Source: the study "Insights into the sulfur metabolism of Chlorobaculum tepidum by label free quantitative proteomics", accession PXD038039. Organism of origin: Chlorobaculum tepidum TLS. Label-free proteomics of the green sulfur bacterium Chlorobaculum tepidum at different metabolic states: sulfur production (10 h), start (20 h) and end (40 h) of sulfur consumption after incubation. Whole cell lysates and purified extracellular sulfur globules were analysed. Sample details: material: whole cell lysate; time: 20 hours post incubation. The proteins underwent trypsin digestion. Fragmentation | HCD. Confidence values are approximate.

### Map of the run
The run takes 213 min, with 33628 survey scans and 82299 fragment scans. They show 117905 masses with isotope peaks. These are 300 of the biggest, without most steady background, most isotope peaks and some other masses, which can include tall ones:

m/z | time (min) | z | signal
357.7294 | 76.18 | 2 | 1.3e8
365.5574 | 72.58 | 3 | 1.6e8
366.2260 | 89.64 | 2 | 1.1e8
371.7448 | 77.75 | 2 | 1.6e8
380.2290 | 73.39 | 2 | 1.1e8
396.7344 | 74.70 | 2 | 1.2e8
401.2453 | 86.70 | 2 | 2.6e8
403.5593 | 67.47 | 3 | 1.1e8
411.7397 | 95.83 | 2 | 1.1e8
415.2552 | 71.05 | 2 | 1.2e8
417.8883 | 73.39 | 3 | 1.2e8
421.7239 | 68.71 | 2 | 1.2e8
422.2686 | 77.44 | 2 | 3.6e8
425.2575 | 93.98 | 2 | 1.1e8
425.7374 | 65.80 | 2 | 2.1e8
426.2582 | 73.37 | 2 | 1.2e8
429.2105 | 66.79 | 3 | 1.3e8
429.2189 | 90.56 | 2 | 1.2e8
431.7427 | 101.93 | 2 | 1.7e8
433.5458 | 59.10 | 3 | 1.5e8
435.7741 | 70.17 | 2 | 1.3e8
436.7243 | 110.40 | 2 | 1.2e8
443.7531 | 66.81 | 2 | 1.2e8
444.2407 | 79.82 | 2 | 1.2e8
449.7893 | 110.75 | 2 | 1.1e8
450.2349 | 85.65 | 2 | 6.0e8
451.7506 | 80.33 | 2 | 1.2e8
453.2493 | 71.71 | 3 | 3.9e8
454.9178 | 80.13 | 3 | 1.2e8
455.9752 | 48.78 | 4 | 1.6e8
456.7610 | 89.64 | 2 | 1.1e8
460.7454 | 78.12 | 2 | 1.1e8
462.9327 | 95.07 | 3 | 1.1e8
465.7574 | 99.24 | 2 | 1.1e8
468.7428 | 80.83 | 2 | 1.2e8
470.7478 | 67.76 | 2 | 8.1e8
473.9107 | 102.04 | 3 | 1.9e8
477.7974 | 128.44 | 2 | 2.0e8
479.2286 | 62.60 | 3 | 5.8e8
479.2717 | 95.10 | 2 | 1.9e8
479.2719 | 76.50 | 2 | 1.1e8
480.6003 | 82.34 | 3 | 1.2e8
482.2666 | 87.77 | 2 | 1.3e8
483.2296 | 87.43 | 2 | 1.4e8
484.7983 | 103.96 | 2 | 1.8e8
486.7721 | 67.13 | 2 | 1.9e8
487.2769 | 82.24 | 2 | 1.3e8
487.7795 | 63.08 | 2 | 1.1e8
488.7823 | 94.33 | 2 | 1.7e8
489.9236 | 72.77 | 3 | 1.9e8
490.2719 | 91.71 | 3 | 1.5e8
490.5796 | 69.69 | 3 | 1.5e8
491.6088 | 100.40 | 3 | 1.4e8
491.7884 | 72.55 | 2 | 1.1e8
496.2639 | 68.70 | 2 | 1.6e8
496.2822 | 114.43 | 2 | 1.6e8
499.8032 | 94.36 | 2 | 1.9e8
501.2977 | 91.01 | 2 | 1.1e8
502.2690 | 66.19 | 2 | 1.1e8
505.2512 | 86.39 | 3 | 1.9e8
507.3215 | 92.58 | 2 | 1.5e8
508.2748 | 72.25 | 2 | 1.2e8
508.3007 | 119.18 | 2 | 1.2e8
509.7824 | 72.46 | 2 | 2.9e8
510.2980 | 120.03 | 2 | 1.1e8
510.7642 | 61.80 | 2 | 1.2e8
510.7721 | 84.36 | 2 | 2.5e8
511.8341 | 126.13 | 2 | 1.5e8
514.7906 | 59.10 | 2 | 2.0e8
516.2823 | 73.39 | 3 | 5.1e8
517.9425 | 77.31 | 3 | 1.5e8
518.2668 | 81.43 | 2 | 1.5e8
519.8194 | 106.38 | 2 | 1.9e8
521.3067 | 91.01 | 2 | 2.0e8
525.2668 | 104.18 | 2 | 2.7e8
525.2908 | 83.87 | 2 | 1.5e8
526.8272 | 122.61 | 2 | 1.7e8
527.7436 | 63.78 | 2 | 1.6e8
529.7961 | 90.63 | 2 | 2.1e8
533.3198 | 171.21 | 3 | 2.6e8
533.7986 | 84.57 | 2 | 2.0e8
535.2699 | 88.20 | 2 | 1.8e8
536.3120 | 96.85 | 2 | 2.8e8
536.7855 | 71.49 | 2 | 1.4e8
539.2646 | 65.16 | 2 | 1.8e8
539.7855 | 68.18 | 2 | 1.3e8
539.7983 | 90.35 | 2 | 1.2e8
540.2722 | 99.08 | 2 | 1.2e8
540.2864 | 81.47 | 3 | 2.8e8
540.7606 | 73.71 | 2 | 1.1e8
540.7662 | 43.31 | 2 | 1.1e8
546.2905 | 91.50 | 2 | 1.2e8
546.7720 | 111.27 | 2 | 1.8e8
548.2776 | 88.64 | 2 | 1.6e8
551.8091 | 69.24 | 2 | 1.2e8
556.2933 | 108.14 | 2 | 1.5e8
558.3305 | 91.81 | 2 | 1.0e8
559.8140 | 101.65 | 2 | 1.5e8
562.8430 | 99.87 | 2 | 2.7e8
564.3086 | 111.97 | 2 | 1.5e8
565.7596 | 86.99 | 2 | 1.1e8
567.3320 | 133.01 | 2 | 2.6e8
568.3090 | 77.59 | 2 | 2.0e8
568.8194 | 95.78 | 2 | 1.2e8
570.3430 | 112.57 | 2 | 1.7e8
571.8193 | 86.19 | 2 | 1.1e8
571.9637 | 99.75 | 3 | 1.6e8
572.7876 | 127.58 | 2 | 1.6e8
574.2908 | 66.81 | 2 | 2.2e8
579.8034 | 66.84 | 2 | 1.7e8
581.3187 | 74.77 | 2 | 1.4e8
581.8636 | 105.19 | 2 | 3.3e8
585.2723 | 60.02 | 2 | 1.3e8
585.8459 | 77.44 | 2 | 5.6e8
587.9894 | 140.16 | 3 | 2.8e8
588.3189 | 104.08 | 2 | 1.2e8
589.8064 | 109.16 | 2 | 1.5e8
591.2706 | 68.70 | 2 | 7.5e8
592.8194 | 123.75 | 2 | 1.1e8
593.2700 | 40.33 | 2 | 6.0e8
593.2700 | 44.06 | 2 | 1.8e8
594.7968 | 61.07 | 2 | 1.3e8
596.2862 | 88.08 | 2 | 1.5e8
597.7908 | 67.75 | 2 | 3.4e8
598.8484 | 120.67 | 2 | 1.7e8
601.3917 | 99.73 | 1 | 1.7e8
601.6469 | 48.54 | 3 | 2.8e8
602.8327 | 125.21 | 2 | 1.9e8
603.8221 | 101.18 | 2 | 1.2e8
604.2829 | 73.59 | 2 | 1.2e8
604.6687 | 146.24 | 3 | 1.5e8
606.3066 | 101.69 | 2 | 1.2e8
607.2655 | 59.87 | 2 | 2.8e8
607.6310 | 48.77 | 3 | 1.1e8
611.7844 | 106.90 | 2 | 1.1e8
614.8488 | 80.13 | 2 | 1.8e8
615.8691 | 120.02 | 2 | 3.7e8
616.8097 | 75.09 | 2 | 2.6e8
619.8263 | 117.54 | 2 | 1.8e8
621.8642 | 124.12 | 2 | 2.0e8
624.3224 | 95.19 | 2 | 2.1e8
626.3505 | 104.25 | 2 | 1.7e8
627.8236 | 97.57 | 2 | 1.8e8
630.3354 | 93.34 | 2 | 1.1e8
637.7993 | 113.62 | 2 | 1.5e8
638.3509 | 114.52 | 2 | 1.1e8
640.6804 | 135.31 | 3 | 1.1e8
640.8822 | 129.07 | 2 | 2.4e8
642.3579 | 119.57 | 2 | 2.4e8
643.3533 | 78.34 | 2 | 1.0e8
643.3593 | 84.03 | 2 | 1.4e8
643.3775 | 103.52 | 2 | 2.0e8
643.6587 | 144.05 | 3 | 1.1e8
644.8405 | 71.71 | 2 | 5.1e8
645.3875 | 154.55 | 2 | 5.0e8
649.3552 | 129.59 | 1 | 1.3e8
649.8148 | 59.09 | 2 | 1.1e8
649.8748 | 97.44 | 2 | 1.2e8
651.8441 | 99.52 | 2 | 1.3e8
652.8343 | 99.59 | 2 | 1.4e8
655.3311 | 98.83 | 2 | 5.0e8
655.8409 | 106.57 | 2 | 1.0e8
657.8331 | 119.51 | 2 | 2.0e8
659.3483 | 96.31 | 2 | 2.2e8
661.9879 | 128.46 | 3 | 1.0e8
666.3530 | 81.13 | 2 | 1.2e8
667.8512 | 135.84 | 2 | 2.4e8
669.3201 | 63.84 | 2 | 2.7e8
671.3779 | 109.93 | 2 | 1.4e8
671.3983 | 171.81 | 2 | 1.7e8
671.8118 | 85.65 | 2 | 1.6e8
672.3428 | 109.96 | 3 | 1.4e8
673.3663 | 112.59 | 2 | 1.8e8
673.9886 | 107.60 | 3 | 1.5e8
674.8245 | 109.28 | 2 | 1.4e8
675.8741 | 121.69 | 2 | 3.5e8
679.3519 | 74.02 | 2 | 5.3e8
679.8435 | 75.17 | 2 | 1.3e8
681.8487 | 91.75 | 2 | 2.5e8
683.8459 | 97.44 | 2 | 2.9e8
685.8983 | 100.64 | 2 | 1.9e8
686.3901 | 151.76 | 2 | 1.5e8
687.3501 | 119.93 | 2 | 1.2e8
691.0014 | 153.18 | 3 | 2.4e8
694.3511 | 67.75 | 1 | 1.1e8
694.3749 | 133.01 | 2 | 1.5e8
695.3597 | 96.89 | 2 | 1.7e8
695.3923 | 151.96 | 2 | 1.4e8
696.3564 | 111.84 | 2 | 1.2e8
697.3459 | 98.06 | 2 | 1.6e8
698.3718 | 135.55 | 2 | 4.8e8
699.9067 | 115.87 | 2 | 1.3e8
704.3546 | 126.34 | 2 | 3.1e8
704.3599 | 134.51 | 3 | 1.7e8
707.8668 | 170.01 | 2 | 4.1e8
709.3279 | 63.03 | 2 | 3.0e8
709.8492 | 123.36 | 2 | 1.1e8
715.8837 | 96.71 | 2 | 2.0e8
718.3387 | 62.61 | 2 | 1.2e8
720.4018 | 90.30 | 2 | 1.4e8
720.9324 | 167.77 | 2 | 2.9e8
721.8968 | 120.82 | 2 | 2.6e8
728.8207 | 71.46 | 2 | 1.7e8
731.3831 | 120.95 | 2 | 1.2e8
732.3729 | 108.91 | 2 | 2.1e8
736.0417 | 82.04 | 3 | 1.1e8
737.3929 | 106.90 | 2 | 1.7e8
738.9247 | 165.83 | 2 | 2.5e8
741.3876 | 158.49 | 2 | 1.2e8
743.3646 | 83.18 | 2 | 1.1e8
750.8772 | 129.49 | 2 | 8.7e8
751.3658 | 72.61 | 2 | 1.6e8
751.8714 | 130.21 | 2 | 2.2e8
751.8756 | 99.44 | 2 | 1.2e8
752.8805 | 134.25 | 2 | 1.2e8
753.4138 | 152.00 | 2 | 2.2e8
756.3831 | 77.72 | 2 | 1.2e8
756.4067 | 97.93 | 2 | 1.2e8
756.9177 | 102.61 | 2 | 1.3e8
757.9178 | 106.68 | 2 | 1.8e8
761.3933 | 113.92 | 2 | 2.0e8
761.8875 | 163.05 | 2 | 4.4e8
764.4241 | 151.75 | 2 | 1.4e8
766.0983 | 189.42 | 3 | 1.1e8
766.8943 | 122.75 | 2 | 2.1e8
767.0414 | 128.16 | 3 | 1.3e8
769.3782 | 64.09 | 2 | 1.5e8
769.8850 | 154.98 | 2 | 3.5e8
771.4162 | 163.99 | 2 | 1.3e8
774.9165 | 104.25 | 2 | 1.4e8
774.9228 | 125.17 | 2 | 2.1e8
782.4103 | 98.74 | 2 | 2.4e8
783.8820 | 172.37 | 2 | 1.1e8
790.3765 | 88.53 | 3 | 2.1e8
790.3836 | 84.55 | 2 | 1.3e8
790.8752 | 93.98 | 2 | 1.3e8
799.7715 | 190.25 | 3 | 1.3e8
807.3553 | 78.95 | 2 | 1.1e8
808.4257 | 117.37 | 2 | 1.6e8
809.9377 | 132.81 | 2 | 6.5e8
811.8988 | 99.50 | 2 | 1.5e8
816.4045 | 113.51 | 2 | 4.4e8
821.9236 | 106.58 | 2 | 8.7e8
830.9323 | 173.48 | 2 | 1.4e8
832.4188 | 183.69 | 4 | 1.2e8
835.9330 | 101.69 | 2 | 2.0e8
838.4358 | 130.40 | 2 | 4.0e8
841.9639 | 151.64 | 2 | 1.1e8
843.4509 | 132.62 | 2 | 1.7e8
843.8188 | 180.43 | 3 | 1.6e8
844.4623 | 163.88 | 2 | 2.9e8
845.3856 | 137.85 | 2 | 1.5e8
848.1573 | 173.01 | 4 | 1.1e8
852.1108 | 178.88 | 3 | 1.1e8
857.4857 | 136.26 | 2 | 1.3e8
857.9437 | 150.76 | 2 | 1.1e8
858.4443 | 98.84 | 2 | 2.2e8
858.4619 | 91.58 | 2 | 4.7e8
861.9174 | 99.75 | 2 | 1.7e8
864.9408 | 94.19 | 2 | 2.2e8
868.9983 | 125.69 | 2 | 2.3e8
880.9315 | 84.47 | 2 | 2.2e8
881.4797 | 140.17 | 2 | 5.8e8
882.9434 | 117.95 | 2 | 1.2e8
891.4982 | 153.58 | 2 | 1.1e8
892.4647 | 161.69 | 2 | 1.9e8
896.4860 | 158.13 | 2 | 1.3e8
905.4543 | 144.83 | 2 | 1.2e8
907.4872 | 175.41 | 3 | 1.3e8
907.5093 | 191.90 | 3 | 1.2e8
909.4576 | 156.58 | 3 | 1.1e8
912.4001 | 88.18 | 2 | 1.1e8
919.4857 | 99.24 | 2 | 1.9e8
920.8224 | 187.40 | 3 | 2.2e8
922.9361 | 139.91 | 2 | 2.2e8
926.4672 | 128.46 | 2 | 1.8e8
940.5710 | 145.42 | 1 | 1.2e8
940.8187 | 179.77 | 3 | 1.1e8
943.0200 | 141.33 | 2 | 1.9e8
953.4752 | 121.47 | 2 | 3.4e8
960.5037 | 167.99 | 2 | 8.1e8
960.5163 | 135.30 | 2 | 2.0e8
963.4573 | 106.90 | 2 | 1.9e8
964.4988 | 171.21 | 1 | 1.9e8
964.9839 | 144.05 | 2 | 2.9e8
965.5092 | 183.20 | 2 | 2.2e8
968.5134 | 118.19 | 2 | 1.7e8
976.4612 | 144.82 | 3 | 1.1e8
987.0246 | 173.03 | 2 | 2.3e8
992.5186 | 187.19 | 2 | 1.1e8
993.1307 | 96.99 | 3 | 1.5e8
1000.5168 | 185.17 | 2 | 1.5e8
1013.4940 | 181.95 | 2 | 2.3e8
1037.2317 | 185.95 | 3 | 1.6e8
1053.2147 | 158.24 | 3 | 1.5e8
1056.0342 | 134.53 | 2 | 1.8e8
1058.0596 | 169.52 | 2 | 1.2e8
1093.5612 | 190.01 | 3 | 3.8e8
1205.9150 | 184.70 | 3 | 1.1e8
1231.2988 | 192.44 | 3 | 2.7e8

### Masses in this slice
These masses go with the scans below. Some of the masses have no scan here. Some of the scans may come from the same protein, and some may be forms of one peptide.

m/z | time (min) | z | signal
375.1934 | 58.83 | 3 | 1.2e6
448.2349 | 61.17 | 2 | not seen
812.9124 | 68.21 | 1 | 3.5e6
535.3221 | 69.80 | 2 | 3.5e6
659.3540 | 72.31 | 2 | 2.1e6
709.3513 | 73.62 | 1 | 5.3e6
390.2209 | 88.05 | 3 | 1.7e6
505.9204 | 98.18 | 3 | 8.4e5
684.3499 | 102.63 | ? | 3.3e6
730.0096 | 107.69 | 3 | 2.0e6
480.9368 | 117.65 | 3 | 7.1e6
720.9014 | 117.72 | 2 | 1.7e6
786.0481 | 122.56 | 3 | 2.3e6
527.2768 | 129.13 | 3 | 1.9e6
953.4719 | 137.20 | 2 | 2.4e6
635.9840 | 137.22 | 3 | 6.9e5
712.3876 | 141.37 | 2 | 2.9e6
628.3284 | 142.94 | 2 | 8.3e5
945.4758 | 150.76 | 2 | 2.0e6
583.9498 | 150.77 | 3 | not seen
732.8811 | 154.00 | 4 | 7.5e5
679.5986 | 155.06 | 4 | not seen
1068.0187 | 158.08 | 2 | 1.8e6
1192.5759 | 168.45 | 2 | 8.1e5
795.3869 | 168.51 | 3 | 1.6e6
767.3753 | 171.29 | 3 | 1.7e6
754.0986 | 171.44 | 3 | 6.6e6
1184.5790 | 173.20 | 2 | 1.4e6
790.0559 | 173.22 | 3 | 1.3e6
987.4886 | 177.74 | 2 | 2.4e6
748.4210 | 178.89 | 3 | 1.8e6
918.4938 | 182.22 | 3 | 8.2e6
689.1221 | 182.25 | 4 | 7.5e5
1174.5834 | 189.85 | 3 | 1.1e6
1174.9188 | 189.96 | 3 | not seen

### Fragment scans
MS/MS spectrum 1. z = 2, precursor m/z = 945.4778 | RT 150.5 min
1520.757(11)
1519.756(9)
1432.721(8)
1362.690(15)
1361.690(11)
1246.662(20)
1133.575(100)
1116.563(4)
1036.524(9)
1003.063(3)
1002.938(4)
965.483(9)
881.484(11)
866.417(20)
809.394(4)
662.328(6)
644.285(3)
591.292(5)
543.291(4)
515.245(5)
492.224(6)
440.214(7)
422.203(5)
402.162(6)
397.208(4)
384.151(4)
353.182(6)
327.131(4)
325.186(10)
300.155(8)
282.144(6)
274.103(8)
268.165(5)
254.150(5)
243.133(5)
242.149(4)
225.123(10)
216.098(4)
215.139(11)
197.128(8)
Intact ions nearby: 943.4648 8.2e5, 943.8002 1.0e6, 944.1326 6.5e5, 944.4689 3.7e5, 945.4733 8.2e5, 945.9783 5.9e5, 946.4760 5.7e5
Identified fragments: 492.22 y4 | 591.29 y5 | 662.33 y6 | 809.39 y7 | 866.42 y8 | 965.48 y9 | 1036.52 y10 | 1133.58 y11 | 1246.66 y12 | 1361.69 y13 | 1432.72 y14 | 1519.76 y15 | 243.13 b2 | 300.16 b3 | 644.29 b7 | 225.12 b2-H2O | 282.14 b3-H2O | 353.18 b4-H2O | 440.21 b5-H2O | 215.14 a2 | 216.10 internal-GAS | 242.15 internal-LGA | 268.17 internal-PAV | 274.10 internal-SAD | 325.19 internal-PAVG | 397.21 internal-ADLP | 543.29 internal-PAVGFA | 1362.69 y13 13C | 1520.76 y15 13C
Ranking:
#1 ELGASADLPAVGFAVGMER [0.99]
Source protein: Histidine--tRNA ligase (hisS, Q8KFT6)

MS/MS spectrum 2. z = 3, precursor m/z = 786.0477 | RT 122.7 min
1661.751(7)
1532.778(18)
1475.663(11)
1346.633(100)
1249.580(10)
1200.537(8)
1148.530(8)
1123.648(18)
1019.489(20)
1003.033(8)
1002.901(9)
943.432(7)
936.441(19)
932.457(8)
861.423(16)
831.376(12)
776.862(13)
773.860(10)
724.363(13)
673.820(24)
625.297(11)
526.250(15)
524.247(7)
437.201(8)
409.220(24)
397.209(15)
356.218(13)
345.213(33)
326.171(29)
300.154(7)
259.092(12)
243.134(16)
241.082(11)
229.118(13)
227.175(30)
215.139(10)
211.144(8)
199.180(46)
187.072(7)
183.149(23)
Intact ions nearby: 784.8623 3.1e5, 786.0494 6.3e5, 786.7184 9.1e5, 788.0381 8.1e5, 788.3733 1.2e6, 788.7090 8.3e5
Identified fragments: 409.22 y3 | 524.25 y4 | 724.36 y6 | 861.42 y7 | 932.46 y8 | 1019.49 y9 | 1148.53 y10 | 1249.58 y11 | 625.30 y11^2 | 1346.63 y12 | 673.82 y12^2 | 1475.66 y13 | 773.86 y14^2 | 1661.75 y15 | 831.38 y15^2 | 936.44 y17^2 | 227.18 b2 | 356.22 b3 | 199.18 a2 | 183.15 internal-PL-CO | 187.07 internal-DA | 211.14 internal-PL | 215.14 internal-LE-CO | 229.12 internal-LD | 241.08 internal-EE-H2O | 243.13 internal-LE | 259.09 internal-EE | 300.15 internal-LDA | 326.17 internal-PLD | 397.21 internal-PLDA | 526.25 internal-PLDAE
Ranking:
#1 LLEEPLDAEPTESAHSLDSFR [0.99]
Source protein: ABC transporter, ATP-binding protein (CT0259, Q8KFR3)

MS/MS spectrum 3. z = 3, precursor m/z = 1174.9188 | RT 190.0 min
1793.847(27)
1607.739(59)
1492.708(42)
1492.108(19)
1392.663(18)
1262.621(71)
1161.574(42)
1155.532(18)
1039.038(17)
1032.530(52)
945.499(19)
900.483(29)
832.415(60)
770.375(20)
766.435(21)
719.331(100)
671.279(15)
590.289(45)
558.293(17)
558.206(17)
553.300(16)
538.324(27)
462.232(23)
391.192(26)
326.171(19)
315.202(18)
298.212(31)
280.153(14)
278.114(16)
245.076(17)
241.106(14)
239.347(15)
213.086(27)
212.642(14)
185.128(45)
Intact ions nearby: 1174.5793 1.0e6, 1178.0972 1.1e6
Identified fragments: 391.19 y3 | 462.23 y4 | 590.29 y5 | 719.33 y6 | 832.42 y7 | 945.50 y8 | 1032.53 y9 | 1161.57 y10 | 1262.62 y11 | 1492.71 y13 | 1607.74 y14 | 1793.85 y16 | 185.13 b2 | 298.21 b3 | 900.48 b8 | 558.29 b5-NH3 | 770.38 b7-NH3 | 213.09 internal-PD | 245.08 internal-DE | 278.11 internal-YN | 326.17 internal-PDI | 538.32 internal-PDILV
Ranking:
#1 ALLYNPDILVLDEATSSVDTETESLIEQATDR with an M+1 precursor [0.90]
Source protein: ABC transporter, ATP-binding protein (CT0259, Q8KFR3)

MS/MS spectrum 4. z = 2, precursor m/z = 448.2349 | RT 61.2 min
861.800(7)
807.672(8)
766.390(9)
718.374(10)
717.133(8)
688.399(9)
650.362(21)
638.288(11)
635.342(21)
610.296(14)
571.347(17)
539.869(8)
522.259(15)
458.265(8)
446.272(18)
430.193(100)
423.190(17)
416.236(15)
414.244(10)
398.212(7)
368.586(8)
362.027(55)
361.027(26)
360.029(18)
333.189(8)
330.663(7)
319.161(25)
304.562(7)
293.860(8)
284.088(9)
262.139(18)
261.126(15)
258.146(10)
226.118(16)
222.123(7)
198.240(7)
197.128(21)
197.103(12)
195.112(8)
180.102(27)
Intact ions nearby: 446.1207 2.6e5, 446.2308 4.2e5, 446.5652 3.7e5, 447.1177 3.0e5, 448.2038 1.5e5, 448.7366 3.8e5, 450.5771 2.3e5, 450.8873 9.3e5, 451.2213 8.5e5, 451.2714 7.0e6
Identified fragments: 423.19 y3 | 522.26 y4 | 635.34 y5 | 261.13 b2 | 258.15 y2-H2O | 571.35 y5-CH4SO | 197.13 b2-CH4SO | 416.24 precursor-CH4SO^2
Ranking:
#1 LM[Oxidation]IVM[Oxidation]EK [0.90]
Source protein: Histidine--tRNA ligase (hisS, Q8KFT6)

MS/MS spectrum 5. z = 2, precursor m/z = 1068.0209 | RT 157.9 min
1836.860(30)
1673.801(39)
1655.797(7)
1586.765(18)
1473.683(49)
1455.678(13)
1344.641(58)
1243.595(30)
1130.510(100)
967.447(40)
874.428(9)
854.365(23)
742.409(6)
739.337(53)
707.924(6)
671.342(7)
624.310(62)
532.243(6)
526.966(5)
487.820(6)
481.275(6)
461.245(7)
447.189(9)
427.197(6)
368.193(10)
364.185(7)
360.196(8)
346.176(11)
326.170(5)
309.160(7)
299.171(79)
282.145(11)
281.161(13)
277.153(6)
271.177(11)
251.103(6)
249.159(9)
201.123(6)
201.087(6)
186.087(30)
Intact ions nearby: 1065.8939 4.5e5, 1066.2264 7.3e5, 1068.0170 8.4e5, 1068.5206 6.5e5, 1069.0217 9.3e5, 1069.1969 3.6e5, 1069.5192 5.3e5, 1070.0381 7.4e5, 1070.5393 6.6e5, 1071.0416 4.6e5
Identified fragments: 360.20 y3 | 461.25 y4 | 624.31 y5 | 739.34 y6 | 854.37 y7 | 967.45 y8 | 1130.51 y9 | 1243.60 y10 | 1344.64 y11 | 1473.68 y12 | 1586.77 y13 | 1673.80 y14 | 1836.86 y15 | 186.09 b2 | 299.17 b3 | 1455.68 y12-H2O | 1655.80 y14-H2O | 281.16 b3-H2O | 282.15 b3-NH3 | 532.24 b5-NH3 | 874.43 b8-H2O | 271.18 a3 | 201.12 internal-SL | 249.16 internal-LY-CO | 251.10 internal-YS | 277.15 internal-LY | 346.18 internal-LYS-H2O | 364.19 internal-LYS
Ranking:
#1 NALYSLETIYIDDYTGQR [0.99]
Source protein: Uncharacterized protein (CT1314, Q8KCU6)

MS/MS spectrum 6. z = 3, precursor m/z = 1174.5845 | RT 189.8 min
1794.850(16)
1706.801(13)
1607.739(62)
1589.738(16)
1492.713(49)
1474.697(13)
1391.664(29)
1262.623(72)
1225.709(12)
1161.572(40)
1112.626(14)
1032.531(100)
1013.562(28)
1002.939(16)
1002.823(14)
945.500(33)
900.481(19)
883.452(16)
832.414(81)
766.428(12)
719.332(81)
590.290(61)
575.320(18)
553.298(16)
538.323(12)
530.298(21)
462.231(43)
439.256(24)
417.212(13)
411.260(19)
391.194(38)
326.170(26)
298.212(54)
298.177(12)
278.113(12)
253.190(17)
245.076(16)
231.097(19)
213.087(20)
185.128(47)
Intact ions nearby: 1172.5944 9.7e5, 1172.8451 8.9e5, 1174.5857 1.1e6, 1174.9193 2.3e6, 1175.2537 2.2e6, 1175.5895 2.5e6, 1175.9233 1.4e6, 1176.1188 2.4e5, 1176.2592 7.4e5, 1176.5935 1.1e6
Identified fragments: 391.19 y3 | 462.23 y4 | 590.29 y5 | 719.33 y6 | 832.41 y7 | 945.50 y8 | 1032.53 y9 | 1161.57 y10 | 1262.62 y11 | 1391.66 y12 | 1492.71 y13 | 1607.74 y14 | 1706.80 y15 | 185.13 b2 | 298.21 b3 | 575.32 b5 | 900.48 b8 | 1013.56 b9 | 1112.63 b10 | 1225.71 b11 | 1474.70 y13-H2O | 1589.74 y14-H2O | 883.45 b8-NH3 | 213.09 internal-PD | 231.10 internal-TE | 245.08 internal-DE | 278.11 internal-YN | 326.17 internal-PDI | 439.26 internal-PDIL | 538.32 internal-PDILV
Ranking:
#1 ALLYNPDILVLDEATSSVDTETESLIEQATDR [0.99]
Source protein: ABC transporter, ATP-binding protein (CT0259, Q8KFR3)

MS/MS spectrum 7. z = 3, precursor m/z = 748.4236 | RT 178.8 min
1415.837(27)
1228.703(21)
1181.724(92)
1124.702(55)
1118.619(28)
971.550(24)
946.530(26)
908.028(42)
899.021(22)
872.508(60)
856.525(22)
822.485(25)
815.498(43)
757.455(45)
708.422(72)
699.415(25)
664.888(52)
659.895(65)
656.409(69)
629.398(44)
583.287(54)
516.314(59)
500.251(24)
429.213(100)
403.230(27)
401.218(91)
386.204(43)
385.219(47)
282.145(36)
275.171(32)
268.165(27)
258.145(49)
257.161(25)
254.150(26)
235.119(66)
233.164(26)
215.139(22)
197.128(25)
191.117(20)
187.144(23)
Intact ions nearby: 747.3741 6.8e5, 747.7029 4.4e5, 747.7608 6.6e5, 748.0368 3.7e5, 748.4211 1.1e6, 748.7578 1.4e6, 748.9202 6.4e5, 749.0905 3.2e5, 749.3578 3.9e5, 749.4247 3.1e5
Identified fragments: 275.17 y2 | 403.23 y3 | 516.31 y4 | 629.40 y5 | 815.50 y7 | 1124.70 y10 | 1181.72 y11 | 659.90 y12^2 | 1415.84 y13 | 708.42 y13^2 | 872.51 y16^2 | 908.03 y17^2 | 282.15 b3 | 429.21 b4 | 500.25 b5 | 257.16 y2-H2O | 258.15 y2-NH3 | 385.22 y3-H2O | 386.20 y3-NH3 | 699.42 y13-H2O^2 | 899.02 y17-H2O^2 | 583.29 b6-H2O | 254.15 a3 | 401.22 a4 | 187.14 internal-TL-CO | 197.13 internal-TL-H2O | 215.14 internal-TL | 235.12 internal-PH | 268.17 internal-GPL
Ranking:
#1 [Gln->pyro-Glu]-QGLFATLNPHGPLVSVIIQQK [0.99]
Source protein: Histidine--tRNA ligase (hisS, Q8KFT6)

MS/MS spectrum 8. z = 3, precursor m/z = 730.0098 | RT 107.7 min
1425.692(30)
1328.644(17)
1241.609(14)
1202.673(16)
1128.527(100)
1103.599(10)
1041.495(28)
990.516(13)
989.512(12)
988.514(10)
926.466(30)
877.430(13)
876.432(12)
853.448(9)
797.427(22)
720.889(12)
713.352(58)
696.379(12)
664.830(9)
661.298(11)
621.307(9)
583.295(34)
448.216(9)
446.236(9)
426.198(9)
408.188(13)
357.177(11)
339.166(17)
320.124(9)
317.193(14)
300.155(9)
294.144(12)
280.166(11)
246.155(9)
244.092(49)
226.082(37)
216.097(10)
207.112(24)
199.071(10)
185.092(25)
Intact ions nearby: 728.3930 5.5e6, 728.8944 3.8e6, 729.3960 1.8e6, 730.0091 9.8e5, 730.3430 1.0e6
Identified fragments: 246.16 y2 | 317.19 y3 | 446.24 y4 | 583.30 y5 | 696.38 y6 | 797.43 y7 | 926.47 y8 | 1041.50 y9 | 1128.53 y10 | 1241.61 y11 | 621.31 y11^2 | 1328.64 y12 | 664.83 y12^2 | 1425.69 y13 | 713.35 y13^2 | 244.09 b2 | 357.18 b3 | 226.08 b2-H2O | 339.17 b3-H2O | 426.20 b4-H2O | 216.10 a2 | 185.09 internal-PS | 320.12 internal-FGD
Ranking:
#1 ENLSFGDPSISDETIHEAAR [0.99]
Source protein: ABC transporter, ATP-binding protein (CT0259, Q8KFR3)

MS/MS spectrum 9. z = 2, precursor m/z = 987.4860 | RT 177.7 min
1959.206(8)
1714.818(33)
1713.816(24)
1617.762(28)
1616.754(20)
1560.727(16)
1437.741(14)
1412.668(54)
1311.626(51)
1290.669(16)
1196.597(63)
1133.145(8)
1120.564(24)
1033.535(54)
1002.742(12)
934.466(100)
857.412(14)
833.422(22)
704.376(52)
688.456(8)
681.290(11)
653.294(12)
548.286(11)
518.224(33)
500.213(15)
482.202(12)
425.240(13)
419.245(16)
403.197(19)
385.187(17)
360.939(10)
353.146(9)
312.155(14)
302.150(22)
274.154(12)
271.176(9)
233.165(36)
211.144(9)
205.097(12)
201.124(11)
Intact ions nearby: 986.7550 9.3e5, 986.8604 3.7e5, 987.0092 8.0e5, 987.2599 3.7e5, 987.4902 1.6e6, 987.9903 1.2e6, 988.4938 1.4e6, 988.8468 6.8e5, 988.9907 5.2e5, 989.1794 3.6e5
Identified fragments: 419.25 y3 | 548.29 y4 | 704.38 y6 | 833.42 y7 | 934.47 y8 | 1033.54 y9 | 1196.60 y10 | 1311.63 y11 | 1412.67 y12 | 1616.75 y14 | 1713.82 y15 | 857.41 y15^2 | 271.18 y2-NH3 | 233.17 a2 | 201.12 internal-VT | 205.10 internal-GF | 211.14 internal-IP | 302.15 internal-PGF | 403.20 internal-PGFT | 518.22 internal-PGFTD | 681.29 internal-PGFTDY | 1617.76 y14 13C | 1714.82 y15 13C
Ranking:
#1 FIPGFTDYVTEGVEMLR [0.99]
Source protein: Uncharacterized protein (CT1314, Q8KCU6)

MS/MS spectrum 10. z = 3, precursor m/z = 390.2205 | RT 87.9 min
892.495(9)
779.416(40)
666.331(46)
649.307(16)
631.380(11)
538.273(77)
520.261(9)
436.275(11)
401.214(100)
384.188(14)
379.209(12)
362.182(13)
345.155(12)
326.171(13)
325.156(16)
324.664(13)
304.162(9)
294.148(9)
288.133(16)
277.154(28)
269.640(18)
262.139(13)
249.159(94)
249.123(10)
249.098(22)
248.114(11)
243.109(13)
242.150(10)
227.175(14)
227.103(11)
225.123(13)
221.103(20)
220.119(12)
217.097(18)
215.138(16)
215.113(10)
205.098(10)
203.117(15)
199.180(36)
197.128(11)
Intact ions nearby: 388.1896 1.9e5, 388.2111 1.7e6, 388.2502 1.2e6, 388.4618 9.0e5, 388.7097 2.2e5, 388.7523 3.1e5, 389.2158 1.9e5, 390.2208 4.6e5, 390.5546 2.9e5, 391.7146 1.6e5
Identified fragments: 304.16 y2 | 401.21 y3 | 538.27 y4 | 269.64 y4^2 | 666.33 y5 | 779.42 y6 | 892.50 y7 | 277.15 b2 | 631.38 b5 | 384.19 y3-NH3 | 520.26 y4-H2O | 649.31 y5-NH3 | 324.66 y5-H2O^2 | 325.16 y5-NH3^2 | 249.16 a2 | 199.18 internal-LL-CO | 227.10 internal-PE | 227.18 internal-LL | 242.15 internal-LQ | 379.21 internal-LQH
Ranking:
#1 LYLLQHPER [0.99]
Source protein: ABC transporter, ATP-binding protein (CT0259, Q8KFR3)

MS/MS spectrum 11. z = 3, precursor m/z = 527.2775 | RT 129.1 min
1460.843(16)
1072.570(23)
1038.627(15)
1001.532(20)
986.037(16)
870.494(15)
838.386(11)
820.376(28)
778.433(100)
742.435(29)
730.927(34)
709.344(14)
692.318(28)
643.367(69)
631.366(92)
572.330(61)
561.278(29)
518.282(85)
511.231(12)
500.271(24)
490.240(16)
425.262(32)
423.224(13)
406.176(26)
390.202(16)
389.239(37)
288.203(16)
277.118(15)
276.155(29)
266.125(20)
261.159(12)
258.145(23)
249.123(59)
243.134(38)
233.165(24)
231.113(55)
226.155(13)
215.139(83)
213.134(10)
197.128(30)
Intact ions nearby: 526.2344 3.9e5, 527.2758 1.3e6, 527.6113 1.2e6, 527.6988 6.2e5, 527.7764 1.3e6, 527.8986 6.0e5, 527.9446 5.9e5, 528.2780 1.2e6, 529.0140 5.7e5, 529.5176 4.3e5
Identified fragments: 288.20 y2 | 425.26 y3 | 213.13 y3^2 | 572.33 y4 | 643.37 y5 | 742.44 y6 | 870.49 y7 | 1001.53 y8 | 1072.57 y9 | 243.13 b2 | 838.39 b8 | 490.24 b5-H2O | 561.28 b6-H2O | 692.32 b7-H2O | 820.38 b8-H2O | 215.14 a2 | 266.13 internal-AGH
Ranking:
#1 ELAGHAMQVAFHLR [0.99]
Source protein: Histidine--tRNA ligase (hisS, Q8KFT6)
Another precursor seems to contribute: EFFLEIEK/2 at m/z 527.78, with 276.16 y2 | 277.12 b2 | 389.24 y3 | 518.28 y4 | 631.37 y5 | 778.43 y6

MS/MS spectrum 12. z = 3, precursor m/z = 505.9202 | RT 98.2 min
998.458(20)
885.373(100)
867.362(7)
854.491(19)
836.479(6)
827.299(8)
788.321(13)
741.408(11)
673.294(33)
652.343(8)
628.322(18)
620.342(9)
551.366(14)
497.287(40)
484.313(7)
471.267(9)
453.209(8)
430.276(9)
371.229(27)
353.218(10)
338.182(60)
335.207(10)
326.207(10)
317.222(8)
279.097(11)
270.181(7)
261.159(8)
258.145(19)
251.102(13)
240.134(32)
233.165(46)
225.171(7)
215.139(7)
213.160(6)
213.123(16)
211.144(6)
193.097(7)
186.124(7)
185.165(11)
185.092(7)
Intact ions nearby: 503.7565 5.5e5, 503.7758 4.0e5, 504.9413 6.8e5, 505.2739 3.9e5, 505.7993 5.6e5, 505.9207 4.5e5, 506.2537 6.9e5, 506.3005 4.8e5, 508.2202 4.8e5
Identified fragments: 338.18 y2 | 453.21 y3 | 673.29 y5 | 788.32 y6 | 885.37 y7 | 998.46 y8 | 261.16 b2 | 867.36 y7-H2O | 233.17 a2 | 211.14 internal-LP | 240.13 internal-EK-H2O | 251.10 internal-YD-CO | 258.15 internal-EK | 279.10 internal-YD | 353.22 internal-IEK-H2O | 371.23 internal-IEK | 484.31 internal-IEKL
Ranking:
#1 FIEKLPDGYDYR [0.99]
Source protein: ABC transporter, ATP-binding protein (CT0259, Q8KFR3)

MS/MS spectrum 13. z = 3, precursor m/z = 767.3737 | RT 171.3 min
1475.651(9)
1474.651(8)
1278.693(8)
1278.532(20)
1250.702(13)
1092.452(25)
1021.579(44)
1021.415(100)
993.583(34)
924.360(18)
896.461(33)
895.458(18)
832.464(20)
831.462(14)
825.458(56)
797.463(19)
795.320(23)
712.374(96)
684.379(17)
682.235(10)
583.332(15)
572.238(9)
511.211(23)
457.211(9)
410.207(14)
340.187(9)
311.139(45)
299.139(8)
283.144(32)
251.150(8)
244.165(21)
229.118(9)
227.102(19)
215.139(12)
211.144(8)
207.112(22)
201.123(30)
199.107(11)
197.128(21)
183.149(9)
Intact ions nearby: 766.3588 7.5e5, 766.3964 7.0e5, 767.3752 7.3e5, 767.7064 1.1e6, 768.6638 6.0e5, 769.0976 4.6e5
Identified fragments: 229.12 b2 | 1021.58 y8-H2O | 201.12 a2
Ranking:
#1 DIYYLEYGEDRFIEYLAK [0.60]
Source protein: Uncharacterized protein (CT1314, Q8KCU6), if the peptide is right
Another precursor seems to contribute: FYVLNPIIDYM[Oxidation]K/2 at m/z 766.40, with 311.14 b2 | 410.21 b3 | 457.21 y3 | 572.24 y4 | 895.46 y7

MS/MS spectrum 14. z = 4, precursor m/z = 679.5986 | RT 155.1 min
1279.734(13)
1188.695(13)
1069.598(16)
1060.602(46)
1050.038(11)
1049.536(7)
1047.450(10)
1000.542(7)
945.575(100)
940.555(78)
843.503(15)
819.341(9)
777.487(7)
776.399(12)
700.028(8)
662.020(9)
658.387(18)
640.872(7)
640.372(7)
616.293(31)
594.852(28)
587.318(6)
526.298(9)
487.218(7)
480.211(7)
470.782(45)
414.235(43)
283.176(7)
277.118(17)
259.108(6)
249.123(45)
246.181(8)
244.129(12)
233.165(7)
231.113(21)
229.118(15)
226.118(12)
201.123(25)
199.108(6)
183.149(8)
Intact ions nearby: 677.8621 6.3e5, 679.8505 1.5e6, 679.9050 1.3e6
Identified fragments: 658.39 y5 | 843.50 y7 | 940.56 y8 | 470.78 y8^2 | 1069.60 y9 | 1279.73 y11 | 640.37 y11^2 | 1049.54 y18^2 | 700.03 y18^3 | 277.12 b2 | 526.30 y9-H2O^2 | 259.11 b2-H2O | 487.22 b4-H2O | 249.12 a2 | 283.18 internal-PGK | 640.87 y11^2 13C | 1050.04 y18^2 13C
Ranking:
#1 EFIDIDGQFHSFPIEPGKQELIR [0.90]
Source protein: Uncharacterized protein (CT1314, Q8KCU6)

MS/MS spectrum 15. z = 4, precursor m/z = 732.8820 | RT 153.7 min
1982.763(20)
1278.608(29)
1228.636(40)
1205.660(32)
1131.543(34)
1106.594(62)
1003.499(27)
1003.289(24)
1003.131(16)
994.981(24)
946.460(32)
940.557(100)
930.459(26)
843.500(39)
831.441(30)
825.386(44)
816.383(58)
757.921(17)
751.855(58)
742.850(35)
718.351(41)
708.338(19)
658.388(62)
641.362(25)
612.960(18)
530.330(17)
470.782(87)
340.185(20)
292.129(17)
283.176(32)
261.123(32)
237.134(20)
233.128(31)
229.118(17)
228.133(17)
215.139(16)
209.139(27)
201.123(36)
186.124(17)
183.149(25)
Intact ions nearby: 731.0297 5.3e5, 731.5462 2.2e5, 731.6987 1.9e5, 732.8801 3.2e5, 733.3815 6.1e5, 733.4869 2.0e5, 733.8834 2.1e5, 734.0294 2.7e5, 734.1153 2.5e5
Compared with scan 14, this peptide measures about 213.13 Da heavier. Recurring here: that scan's y5, y7, y8 and y8^2.
Identified fragments: 530.33 y4 | 658.39 y5 | 843.50 y7 | 940.56 y8 | 470.78 y8^2 | 718.35 b6 | 831.44 b7 | 946.46 b8 | 1131.54 b10 | 1278.61 b11 | 708.34 b12^2 | 751.86 b13^2 | 825.39 b14^2 | 930.46 b16^2 | 994.98 b17^2 | 641.36 y5-NH3 | 742.85 b13-H2O^2 | 816.38 b14-H2O^2 | 186.12 internal-GK | 201.12 internal-ID-CO | 229.12 internal-ID | 283.18 internal-PGK | 340.19 internal-PIE
Ranking:
#1 GREFIDIDGQFHSFPIEPGKQELIR [0.99]
Source protein: Uncharacterized protein (CT1314, Q8KCU6)

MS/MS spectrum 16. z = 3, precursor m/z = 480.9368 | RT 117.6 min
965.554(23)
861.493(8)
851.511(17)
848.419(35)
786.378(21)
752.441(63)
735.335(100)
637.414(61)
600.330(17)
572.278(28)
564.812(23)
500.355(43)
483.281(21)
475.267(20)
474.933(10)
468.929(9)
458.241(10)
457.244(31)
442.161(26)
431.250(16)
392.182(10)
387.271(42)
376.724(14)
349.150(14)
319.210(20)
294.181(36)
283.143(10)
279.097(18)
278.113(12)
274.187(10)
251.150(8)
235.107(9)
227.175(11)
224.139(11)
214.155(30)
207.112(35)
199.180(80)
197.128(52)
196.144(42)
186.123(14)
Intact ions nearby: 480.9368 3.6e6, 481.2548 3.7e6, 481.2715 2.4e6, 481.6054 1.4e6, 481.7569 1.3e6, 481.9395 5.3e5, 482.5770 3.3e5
Identified fragments: 274.19 y2 | 387.27 y3 | 500.36 y4 | 637.41 y5 | 319.21 y5^2 | 752.44 y6 | 376.72 y6^2 | 851.51 y7 | 965.55 y8 | 483.28 y8^2 | 564.81 y9^2 | 600.33 y10^2 | 224.14 b2-H2O | 458.24 b4-H2O | 572.28 b5-H2O | 786.38 b7-H2O | 214.16 a2 | 474.93 precursor-H2O^3 | 199.18 internal-LL-CO | 207.11 internal-AY-CO | 227.18 internal-LL | 235.11 internal-AY | 251.15 internal-HL | 278.11 internal-YN | 349.15 internal-AYN
Ranking:
#1 QIAYNVDHLLVR [0.99]
Source protein: Histidine--tRNA ligase (hisS, Q8KFT6)

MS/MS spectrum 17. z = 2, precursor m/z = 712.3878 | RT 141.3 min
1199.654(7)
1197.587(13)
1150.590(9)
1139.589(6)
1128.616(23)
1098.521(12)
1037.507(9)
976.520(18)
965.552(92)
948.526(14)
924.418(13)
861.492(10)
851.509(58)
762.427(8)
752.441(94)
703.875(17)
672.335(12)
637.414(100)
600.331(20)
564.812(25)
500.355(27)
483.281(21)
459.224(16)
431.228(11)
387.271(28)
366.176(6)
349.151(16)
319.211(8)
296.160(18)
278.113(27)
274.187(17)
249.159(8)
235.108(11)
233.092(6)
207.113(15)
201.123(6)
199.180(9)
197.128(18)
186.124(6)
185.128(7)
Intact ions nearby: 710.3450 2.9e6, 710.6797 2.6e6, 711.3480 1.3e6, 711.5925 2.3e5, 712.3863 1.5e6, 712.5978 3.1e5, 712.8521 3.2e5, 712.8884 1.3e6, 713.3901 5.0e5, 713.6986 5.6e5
Relative to scan 16, the neutral mass is about 17.03 Da lighter. Shared peaks include scan 16's y4, y5, y6, y7, y8, y8^2, y9^2 and y10^2.
Identified fragments: 274.19 y2 | 387.27 y3 | 500.36 y4 | 637.41 y5 | 752.44 y6 | 851.51 y7 | 965.55 y8 | 483.28 y8^2 | 1128.62 y9 | 564.81 y9^2 | 1199.65 y10 | 600.33 y10^2 | 296.16 b3 | 459.22 b4 | 672.34 b6 | 924.42 b8 | 1037.51 b9 | 1150.59 b10 | 948.53 y8-NH3 | 207.11 b2-H2O | 197.13 a2 | 431.23 a4 | 703.88 precursor-NH3^2 | 185.13 internal-IA | 235.11 internal-AY | 278.11 internal-YN | 349.15 internal-AYN | 366.18 internal-DHL
Ranking:
#1 [Gln->pyro-Glu]-QIAYNVDHLLVR [0.99]
Source protein: Histidine--tRNA ligase (hisS, Q8KFT6)

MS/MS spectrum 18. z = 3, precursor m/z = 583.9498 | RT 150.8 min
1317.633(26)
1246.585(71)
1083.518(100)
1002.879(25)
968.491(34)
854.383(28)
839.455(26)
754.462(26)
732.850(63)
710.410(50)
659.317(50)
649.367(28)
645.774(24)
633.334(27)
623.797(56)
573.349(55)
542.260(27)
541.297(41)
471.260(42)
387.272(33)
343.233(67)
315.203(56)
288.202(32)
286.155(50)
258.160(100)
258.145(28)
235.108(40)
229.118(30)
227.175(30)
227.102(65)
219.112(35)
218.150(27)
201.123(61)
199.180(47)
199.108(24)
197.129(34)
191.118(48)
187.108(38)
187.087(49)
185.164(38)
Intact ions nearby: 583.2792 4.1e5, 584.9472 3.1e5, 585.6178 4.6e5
Identified fragments: 288.20 y2 | 387.27 y3 | 573.35 y4 | 710.41 y5 | 839.46 y6 | 968.49 y7 | 1083.52 y8 | 542.26 y8^2 | 1246.59 y9 | 623.80 y9^2 | 1317.63 y10 | 659.32 y10^2 | 732.85 y11^2 | 286.16 b2 | 258.16 a2 | 191.12 internal-FA-CO | 219.11 internal-FA | 235.11 internal-AY
Ranking:
#1 VWFAYDEEHWVLR [0.99]
Source protein: ABC transporter, ATP-binding protein (CT0259, Q8KFR3)

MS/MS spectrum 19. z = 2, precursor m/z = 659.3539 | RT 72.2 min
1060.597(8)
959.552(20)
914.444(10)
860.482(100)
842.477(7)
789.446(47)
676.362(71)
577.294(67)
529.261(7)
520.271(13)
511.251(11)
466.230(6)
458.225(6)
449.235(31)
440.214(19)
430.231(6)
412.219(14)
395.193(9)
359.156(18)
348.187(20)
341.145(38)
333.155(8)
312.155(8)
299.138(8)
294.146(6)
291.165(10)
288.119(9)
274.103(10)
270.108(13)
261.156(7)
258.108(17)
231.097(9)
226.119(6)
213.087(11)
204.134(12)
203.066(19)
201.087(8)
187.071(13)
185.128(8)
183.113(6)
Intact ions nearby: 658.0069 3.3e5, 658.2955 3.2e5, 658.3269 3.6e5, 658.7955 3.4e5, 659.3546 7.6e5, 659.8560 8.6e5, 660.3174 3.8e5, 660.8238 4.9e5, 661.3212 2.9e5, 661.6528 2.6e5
Identified fragments: 204.13 y2 | 291.17 y3 | 348.19 y4 | 449.24 y5 | 520.27 y6 | 577.29 y7 | 676.36 y8 | 789.45 y9 | 860.48 y10 | 959.55 y11 | 1060.60 y12 | 258.11 b3 | 359.16 b4 | 458.23 b5 | 529.26 b6 | 842.48 y10-H2O | 341.15 b4-H2O | 440.21 b5-H2O | 511.25 b6-H2O | 430.23 a5 | 185.13 internal-AI | 187.07 internal-GE | 213.09 internal-ET-H2O | 231.10 internal-ET | 270.11 internal-GET-H2O | 288.12 internal-GET
Ranking:
#1 AGETVAIVGATGSGK [0.99]
Source protein: ABC transporter, ATP-binding protein (CT0259, Q8KFR3)

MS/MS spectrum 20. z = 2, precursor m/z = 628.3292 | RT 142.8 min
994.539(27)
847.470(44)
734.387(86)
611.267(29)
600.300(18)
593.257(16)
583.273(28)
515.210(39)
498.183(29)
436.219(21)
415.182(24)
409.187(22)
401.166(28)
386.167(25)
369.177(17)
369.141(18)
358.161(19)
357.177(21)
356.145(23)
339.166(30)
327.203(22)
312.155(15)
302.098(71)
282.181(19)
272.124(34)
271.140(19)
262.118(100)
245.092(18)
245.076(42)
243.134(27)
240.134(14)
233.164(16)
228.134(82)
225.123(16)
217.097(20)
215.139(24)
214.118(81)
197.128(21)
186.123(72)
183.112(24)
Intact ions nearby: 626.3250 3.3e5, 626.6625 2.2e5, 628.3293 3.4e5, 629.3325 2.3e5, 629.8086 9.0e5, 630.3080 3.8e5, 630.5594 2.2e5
Identified fragments: 734.39 y7 | 847.47 y8 | 994.54 y9 | 262.12 b2 | 409.19 b3 | 245.09 b2-NH3
Ranking:
#1 FNFIGSALQMK [0.90]
Source protein: Uncharacterized protein (CT1314, Q8KCU6)

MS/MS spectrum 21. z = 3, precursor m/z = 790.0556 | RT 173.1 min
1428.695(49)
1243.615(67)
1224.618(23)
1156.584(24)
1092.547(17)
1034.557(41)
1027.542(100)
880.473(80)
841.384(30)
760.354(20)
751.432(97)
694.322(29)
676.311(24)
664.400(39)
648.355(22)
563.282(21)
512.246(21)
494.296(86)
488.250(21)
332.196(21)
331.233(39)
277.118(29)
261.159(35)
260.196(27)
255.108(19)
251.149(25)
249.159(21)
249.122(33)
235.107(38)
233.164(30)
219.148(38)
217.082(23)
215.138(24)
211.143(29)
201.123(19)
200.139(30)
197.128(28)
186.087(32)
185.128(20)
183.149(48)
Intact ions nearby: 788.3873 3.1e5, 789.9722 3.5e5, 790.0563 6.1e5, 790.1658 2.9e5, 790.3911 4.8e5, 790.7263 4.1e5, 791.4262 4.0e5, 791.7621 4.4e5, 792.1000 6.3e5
Identified fragments: 260.20 y2 | 331.23 y3 | 494.30 y4 | 664.40 y6 | 751.43 y7 | 880.47 y8 | 1027.54 y9 | 1156.58 y10 | 1243.62 y11 | 1428.70 y13 | 694.32 b7 | 841.38 b8 | 676.31 b7-H2O | 185.13 internal-AL | 186.09 internal-GQ | 217.08 internal-SE | 233.16 internal-LF-CO | 235.11 internal-AY | 249.12 internal-EF-CO | 261.16 internal-LF | 277.12 internal-EF | 332.20 internal-ALF
Ranking:
#1 MGSAYALFVGQSEFESGIYALK [0.99]
Source protein: Histidine--tRNA ligase (hisS, Q8KFT6)

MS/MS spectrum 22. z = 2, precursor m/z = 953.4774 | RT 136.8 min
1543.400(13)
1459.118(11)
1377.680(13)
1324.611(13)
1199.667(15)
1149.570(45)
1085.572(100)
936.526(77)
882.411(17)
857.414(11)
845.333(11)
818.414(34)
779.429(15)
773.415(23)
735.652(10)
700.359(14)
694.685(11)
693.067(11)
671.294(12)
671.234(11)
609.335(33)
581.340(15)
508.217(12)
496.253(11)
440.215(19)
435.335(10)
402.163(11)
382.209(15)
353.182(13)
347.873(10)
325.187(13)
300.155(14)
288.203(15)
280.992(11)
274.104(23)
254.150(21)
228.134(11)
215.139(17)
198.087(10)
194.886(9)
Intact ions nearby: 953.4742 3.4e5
Compared with scan 1, this peptide measures about 16.00 Da heavier. Recurring here: scan 1's b3. Shifted by that mass: that scan's y4 to 508.22, y8 to 882.41, y11 to 1149.57, y13 to 1377.68.
Identified fragments: 508.22 y4 | 882.41 y8 | 1149.57 y11 | 1377.68 y13 | 300.16 b3 | 818.41 y8-CH4SO | 1085.57 y11-CH4SO | 353.18 b4-H2O | 440.22 b5-H2O | 215.14 a2
Ranking:
#1 ELGASADLPAVGFAVGM[Oxidation]ER [0.90]
Source protein: Histidine--tRNA ligase (hisS, Q8KFT6)

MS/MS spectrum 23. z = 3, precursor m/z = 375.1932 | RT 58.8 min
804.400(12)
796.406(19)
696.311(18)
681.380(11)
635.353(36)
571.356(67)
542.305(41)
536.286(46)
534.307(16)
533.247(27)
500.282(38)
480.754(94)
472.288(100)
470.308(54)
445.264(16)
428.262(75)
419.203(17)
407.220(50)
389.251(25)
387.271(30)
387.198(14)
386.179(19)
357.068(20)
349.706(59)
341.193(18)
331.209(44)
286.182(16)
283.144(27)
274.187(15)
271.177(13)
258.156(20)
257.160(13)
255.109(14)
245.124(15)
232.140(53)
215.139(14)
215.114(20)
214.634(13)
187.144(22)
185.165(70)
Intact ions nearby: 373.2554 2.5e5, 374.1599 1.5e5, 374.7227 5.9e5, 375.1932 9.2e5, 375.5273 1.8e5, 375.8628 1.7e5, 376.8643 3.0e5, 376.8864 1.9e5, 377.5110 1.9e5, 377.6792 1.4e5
Identified fragments: 232.14 y2 | 331.21 y3 | 428.26 y4 | 214.63 y4^2 | 542.31 y5 | 349.71 y6^2 | 407.22 y7^2 | 480.75 y8^2 | 696.31 b5 | 215.11 y2-NH3 | 681.38 y6-NH3 | 341.19 y6-NH3^2 | 796.41 y7-NH3 | 283.14 a2 | 386.18 internal-DRN | 419.20 internal-FDR | 533.25 internal-FDRN
Ranking:
#1 YFDRNPVGR [0.99]
Source protein: ABC transporter, ATP-binding protein (CT0259, Q8KFR3)

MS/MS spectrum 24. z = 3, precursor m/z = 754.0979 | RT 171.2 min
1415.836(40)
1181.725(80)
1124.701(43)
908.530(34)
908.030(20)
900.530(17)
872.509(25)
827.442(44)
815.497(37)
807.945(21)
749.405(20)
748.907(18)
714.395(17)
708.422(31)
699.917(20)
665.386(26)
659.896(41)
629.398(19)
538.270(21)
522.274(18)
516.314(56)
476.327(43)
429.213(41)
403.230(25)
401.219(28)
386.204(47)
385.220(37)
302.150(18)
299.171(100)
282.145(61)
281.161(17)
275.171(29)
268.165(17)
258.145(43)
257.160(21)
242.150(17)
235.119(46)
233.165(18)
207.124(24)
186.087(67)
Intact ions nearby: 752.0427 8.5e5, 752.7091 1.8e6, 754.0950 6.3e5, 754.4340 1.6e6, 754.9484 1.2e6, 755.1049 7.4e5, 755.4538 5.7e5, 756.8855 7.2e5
Against scan 7, the neutral mass is about 17.02 Da heavier. The peaks in common include scan 7's y7, y10, y11, y12^2, y13, y13^2, y16^2 and y17^2. Shifted by that mass: scan 7's b3 to 299.17.
Identified fragments: 275.17 y2 | 403.23 y3 | 516.31 y4 | 629.40 y5 | 815.50 y7 | 1124.70 y10 | 1181.73 y11 | 659.90 y12^2 | 1415.84 y13 | 708.42 y13^2 | 872.51 y16^2 | 908.03 y17^2 | 186.09 b2 | 299.17 b3 | 257.16 y2-H2O | 258.15 y2-NH3 | 385.22 y3-H2O | 386.20 y3-NH3 | 281.16 b3-H2O | 282.15 b3-NH3 | 429.21 b4-NH3 | 827.44 b8-H2O | 207.12 internal-PH-CO | 235.12 internal-PH | 242.15 internal-IQ | 268.17 internal-GPL | 908.53 y17^2 13C
Ranking:
#1 QGLFATLNPHGPLVSVIIQQK [0.99]
Source protein: Histidine--tRNA ligase (hisS, Q8KFT6)

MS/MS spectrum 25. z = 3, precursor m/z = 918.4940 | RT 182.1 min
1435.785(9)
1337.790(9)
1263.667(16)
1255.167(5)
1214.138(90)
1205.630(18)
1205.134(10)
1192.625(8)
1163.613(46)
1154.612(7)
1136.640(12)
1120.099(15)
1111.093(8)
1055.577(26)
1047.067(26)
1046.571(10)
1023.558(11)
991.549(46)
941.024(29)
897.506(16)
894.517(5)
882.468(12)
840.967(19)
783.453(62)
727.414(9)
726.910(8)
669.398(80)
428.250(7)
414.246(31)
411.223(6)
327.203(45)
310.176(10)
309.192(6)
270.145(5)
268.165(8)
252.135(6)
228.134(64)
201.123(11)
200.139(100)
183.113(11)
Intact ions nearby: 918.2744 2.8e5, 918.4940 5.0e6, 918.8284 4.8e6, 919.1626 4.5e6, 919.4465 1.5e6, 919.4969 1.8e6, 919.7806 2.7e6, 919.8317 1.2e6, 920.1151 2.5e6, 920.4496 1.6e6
Identified fragments: 414.25 y4 | 1337.79 y12 | 669.40 y12^2 | 726.91 y13^2 | 783.45 y14^2 | 840.97 y15^2 | 897.51 y16^2 | 941.02 y17^2 | 991.55 y18^2 | 1055.58 y19^2 | 1120.10 y20^2 | 1163.61 y21^2 | 1214.14 y22^2 | 1263.67 y23^2 | 228.13 b2 | 327.20 b3 | 428.25 b4 | 894.52 y8-NH3 | 1023.56 y9-NH3 | 1136.64 y10-NH3 | 1435.79 y13-NH3 | 1046.57 y19-H2O^2 | 1047.07 y19-NH3^2 | 1111.09 y20-H2O^2 | 1154.61 y21-H2O^2 | 1205.13 y22-H2O^2 | 1205.63 y22-NH3^2 | 1255.17 y23-NH3^2 | 309.19 b3-H2O | 310.18 b3-NH3 | 411.22 b4-NH3 | 200.14 a2 | 183.11 internal-VT-H2O | 201.12 internal-VT | 727.41 y13^2 13C
Ranking:
#1 NLVTSEQTSLDLDAIIEVLREPAAR [0.99]
Source protein: Histidine--tRNA ligase (hisS, Q8KFT6)

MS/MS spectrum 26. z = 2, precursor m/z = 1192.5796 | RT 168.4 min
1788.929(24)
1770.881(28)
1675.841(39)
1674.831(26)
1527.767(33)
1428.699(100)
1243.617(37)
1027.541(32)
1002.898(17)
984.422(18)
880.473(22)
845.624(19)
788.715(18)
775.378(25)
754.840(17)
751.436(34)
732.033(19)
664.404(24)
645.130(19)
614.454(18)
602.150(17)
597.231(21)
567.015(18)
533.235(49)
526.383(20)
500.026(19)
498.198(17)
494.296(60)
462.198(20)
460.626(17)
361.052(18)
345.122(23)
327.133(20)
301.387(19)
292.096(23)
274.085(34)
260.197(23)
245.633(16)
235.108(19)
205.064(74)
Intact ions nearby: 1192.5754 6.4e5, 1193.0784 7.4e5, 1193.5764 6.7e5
Relative to scan 21, the neutral mass is about 16.00 Da heavier. Shared peaks include that scan's y2, y4, y6, y7, y8, y9, y11 and y13.
Identified fragments: 260.20 y2 | 494.30 y4 | 664.40 y6 | 751.44 y7 | 880.47 y8 | 1027.54 y9 | 1243.62 y11 | 1428.70 y13 | 1527.77 y14 | 1674.83 y15 | 205.06 b2 | 292.10 b3 | 597.23 b6 | 1770.88 y16-NH3 | 274.09 b3-H2O | 345.12 b4-H2O | 462.20 b5-CH4SO | 533.24 b6-CH4SO | 235.11 internal-AY | 1675.84 y15 13C
Ranking:
#1 M[Oxidation]GSAYALFVGQSEFESGIYALK [0.99]
Source protein: Histidine--tRNA ligase (hisS, Q8KFT6)

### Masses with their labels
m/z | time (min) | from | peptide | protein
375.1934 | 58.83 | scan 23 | YFDRNPVGR | ABC transporter, ATP-binding protein (Q8KFR3)
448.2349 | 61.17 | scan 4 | LM[Oxidation]IVM[Oxidation]EK | hisS
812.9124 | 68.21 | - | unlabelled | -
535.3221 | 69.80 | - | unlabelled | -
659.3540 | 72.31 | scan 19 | AGETVAIVGATGSGK | ABC transporter, ATP-binding protein (Q8KFR3)
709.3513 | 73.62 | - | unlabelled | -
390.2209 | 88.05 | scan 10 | LYLLQHPER | ABC transporter, ATP-binding protein (Q8KFR3)
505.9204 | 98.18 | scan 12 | FIEKLPDGYDYR | ABC transporter, ATP-binding protein (Q8KFR3)
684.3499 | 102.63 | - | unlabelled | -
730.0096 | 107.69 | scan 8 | ENLSFGDPSISDETIHEAAR | ABC transporter, ATP-binding protein (Q8KFR3)
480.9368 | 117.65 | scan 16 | QIAYNVDHLLVR | hisS
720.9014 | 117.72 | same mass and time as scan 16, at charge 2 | QIAYNVDHLLVR | hisS
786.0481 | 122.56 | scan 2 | LLEEPLDAEPTESAHSLDSFR | ABC transporter, ATP-binding protein (Q8KFR3)
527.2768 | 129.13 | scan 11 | ELAGHAMQVAFHLR | hisS
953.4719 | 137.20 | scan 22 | ELGASADLPAVGFAVGM[Oxidation]ER | hisS
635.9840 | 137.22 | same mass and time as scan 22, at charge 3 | ELGASADLPAVGFAVGM[Oxidation]ER | hisS
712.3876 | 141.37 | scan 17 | [Gln->pyro-Glu]-QIAYNVDHLLVR | hisS
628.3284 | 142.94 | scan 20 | FNFIGSALQMK | Uncharacterized protein (Q8KCU6)
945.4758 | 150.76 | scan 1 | ELGASADLPAVGFAVGMER | hisS
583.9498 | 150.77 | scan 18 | VWFAYDEEHWVLR | ABC transporter, ATP-binding protein (Q8KFR3)
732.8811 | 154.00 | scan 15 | GREFIDIDGQFHSFPIEPGKQELIR | Uncharacterized protein (Q8KCU6)
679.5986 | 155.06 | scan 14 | EFIDIDGQFHSFPIEPGKQELIR | Uncharacterized protein (Q8KCU6)
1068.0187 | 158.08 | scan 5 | NALYSLETIYIDDYTGQR | Uncharacterized protein (Q8KCU6)
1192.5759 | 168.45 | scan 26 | M[Oxidation]GSAYALFVGQSEFESGIYALK | hisS
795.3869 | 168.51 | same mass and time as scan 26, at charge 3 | M[Oxidation]GSAYALFVGQSEFESGIYALK | hisS
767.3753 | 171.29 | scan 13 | DIYYLEYGEDRFIEYLAK (uncertain) | Uncharacterized protein (Q8KCU6), if the peptide is right
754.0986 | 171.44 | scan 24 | QGLFATLNPHGPLVSVIIQQK | hisS
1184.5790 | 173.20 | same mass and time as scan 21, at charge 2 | MGSAYALFVGQSEFESGIYALK | hisS
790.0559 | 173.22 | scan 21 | MGSAYALFVGQSEFESGIYALK | hisS
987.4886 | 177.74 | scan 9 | FIPGFTDYVTEGVEMLR | Uncharacterized protein (Q8KCU6)
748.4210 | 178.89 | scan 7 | [Gln->pyro-Glu]-QGLFATLNPHGPLVSVIIQQK | hisS
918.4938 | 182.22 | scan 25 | NLVTSEQTSLDLDAIIEVLREPAAR | hisS
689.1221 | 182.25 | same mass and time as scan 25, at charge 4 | NLVTSEQTSLDLDAIIEVLREPAAR | hisS
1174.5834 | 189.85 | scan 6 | ALLYNPDILVLDEATSSVDTETESLIEQATDR | ABC transporter, ATP-binding protein (Q8KFR3)
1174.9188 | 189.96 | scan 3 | ALLYNPDILVLDEATSSVDTETESLIEQATDR with an M+1 precursor | ABC transporter, ATP-binding protein (Q8KFR3)

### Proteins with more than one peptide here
- Scans 1, 4, 7, 11, 16, 17, 21, 22, 24, 25 and 26: 7 peptides of Histidine--tRNA ligase (hisS, Q8KFT6). These scans cover residues 248-259, 294-354 and 379-425 of its 430 residues.
- Scans 2, 3, 6, 8, 10, 12, 18, 19 and 23: 8 peptides of ABC transporter, ATP-binding protein (CT0259, Q8KFR3). These scans cover residues 134-142, 340-360, 368-380, 388-402, 455-474, 481-492, 513-544 and 594-602 of its 653 residues.
- Scans 5, 9, 14, 15 and 20: 5 peptides of Uncharacterized protein (CT1314, Q8KCU6). These scans cover residues 85-102, 144-160, 237-261 and 279-289 of its 442 residues. Scan 13 may belong here too.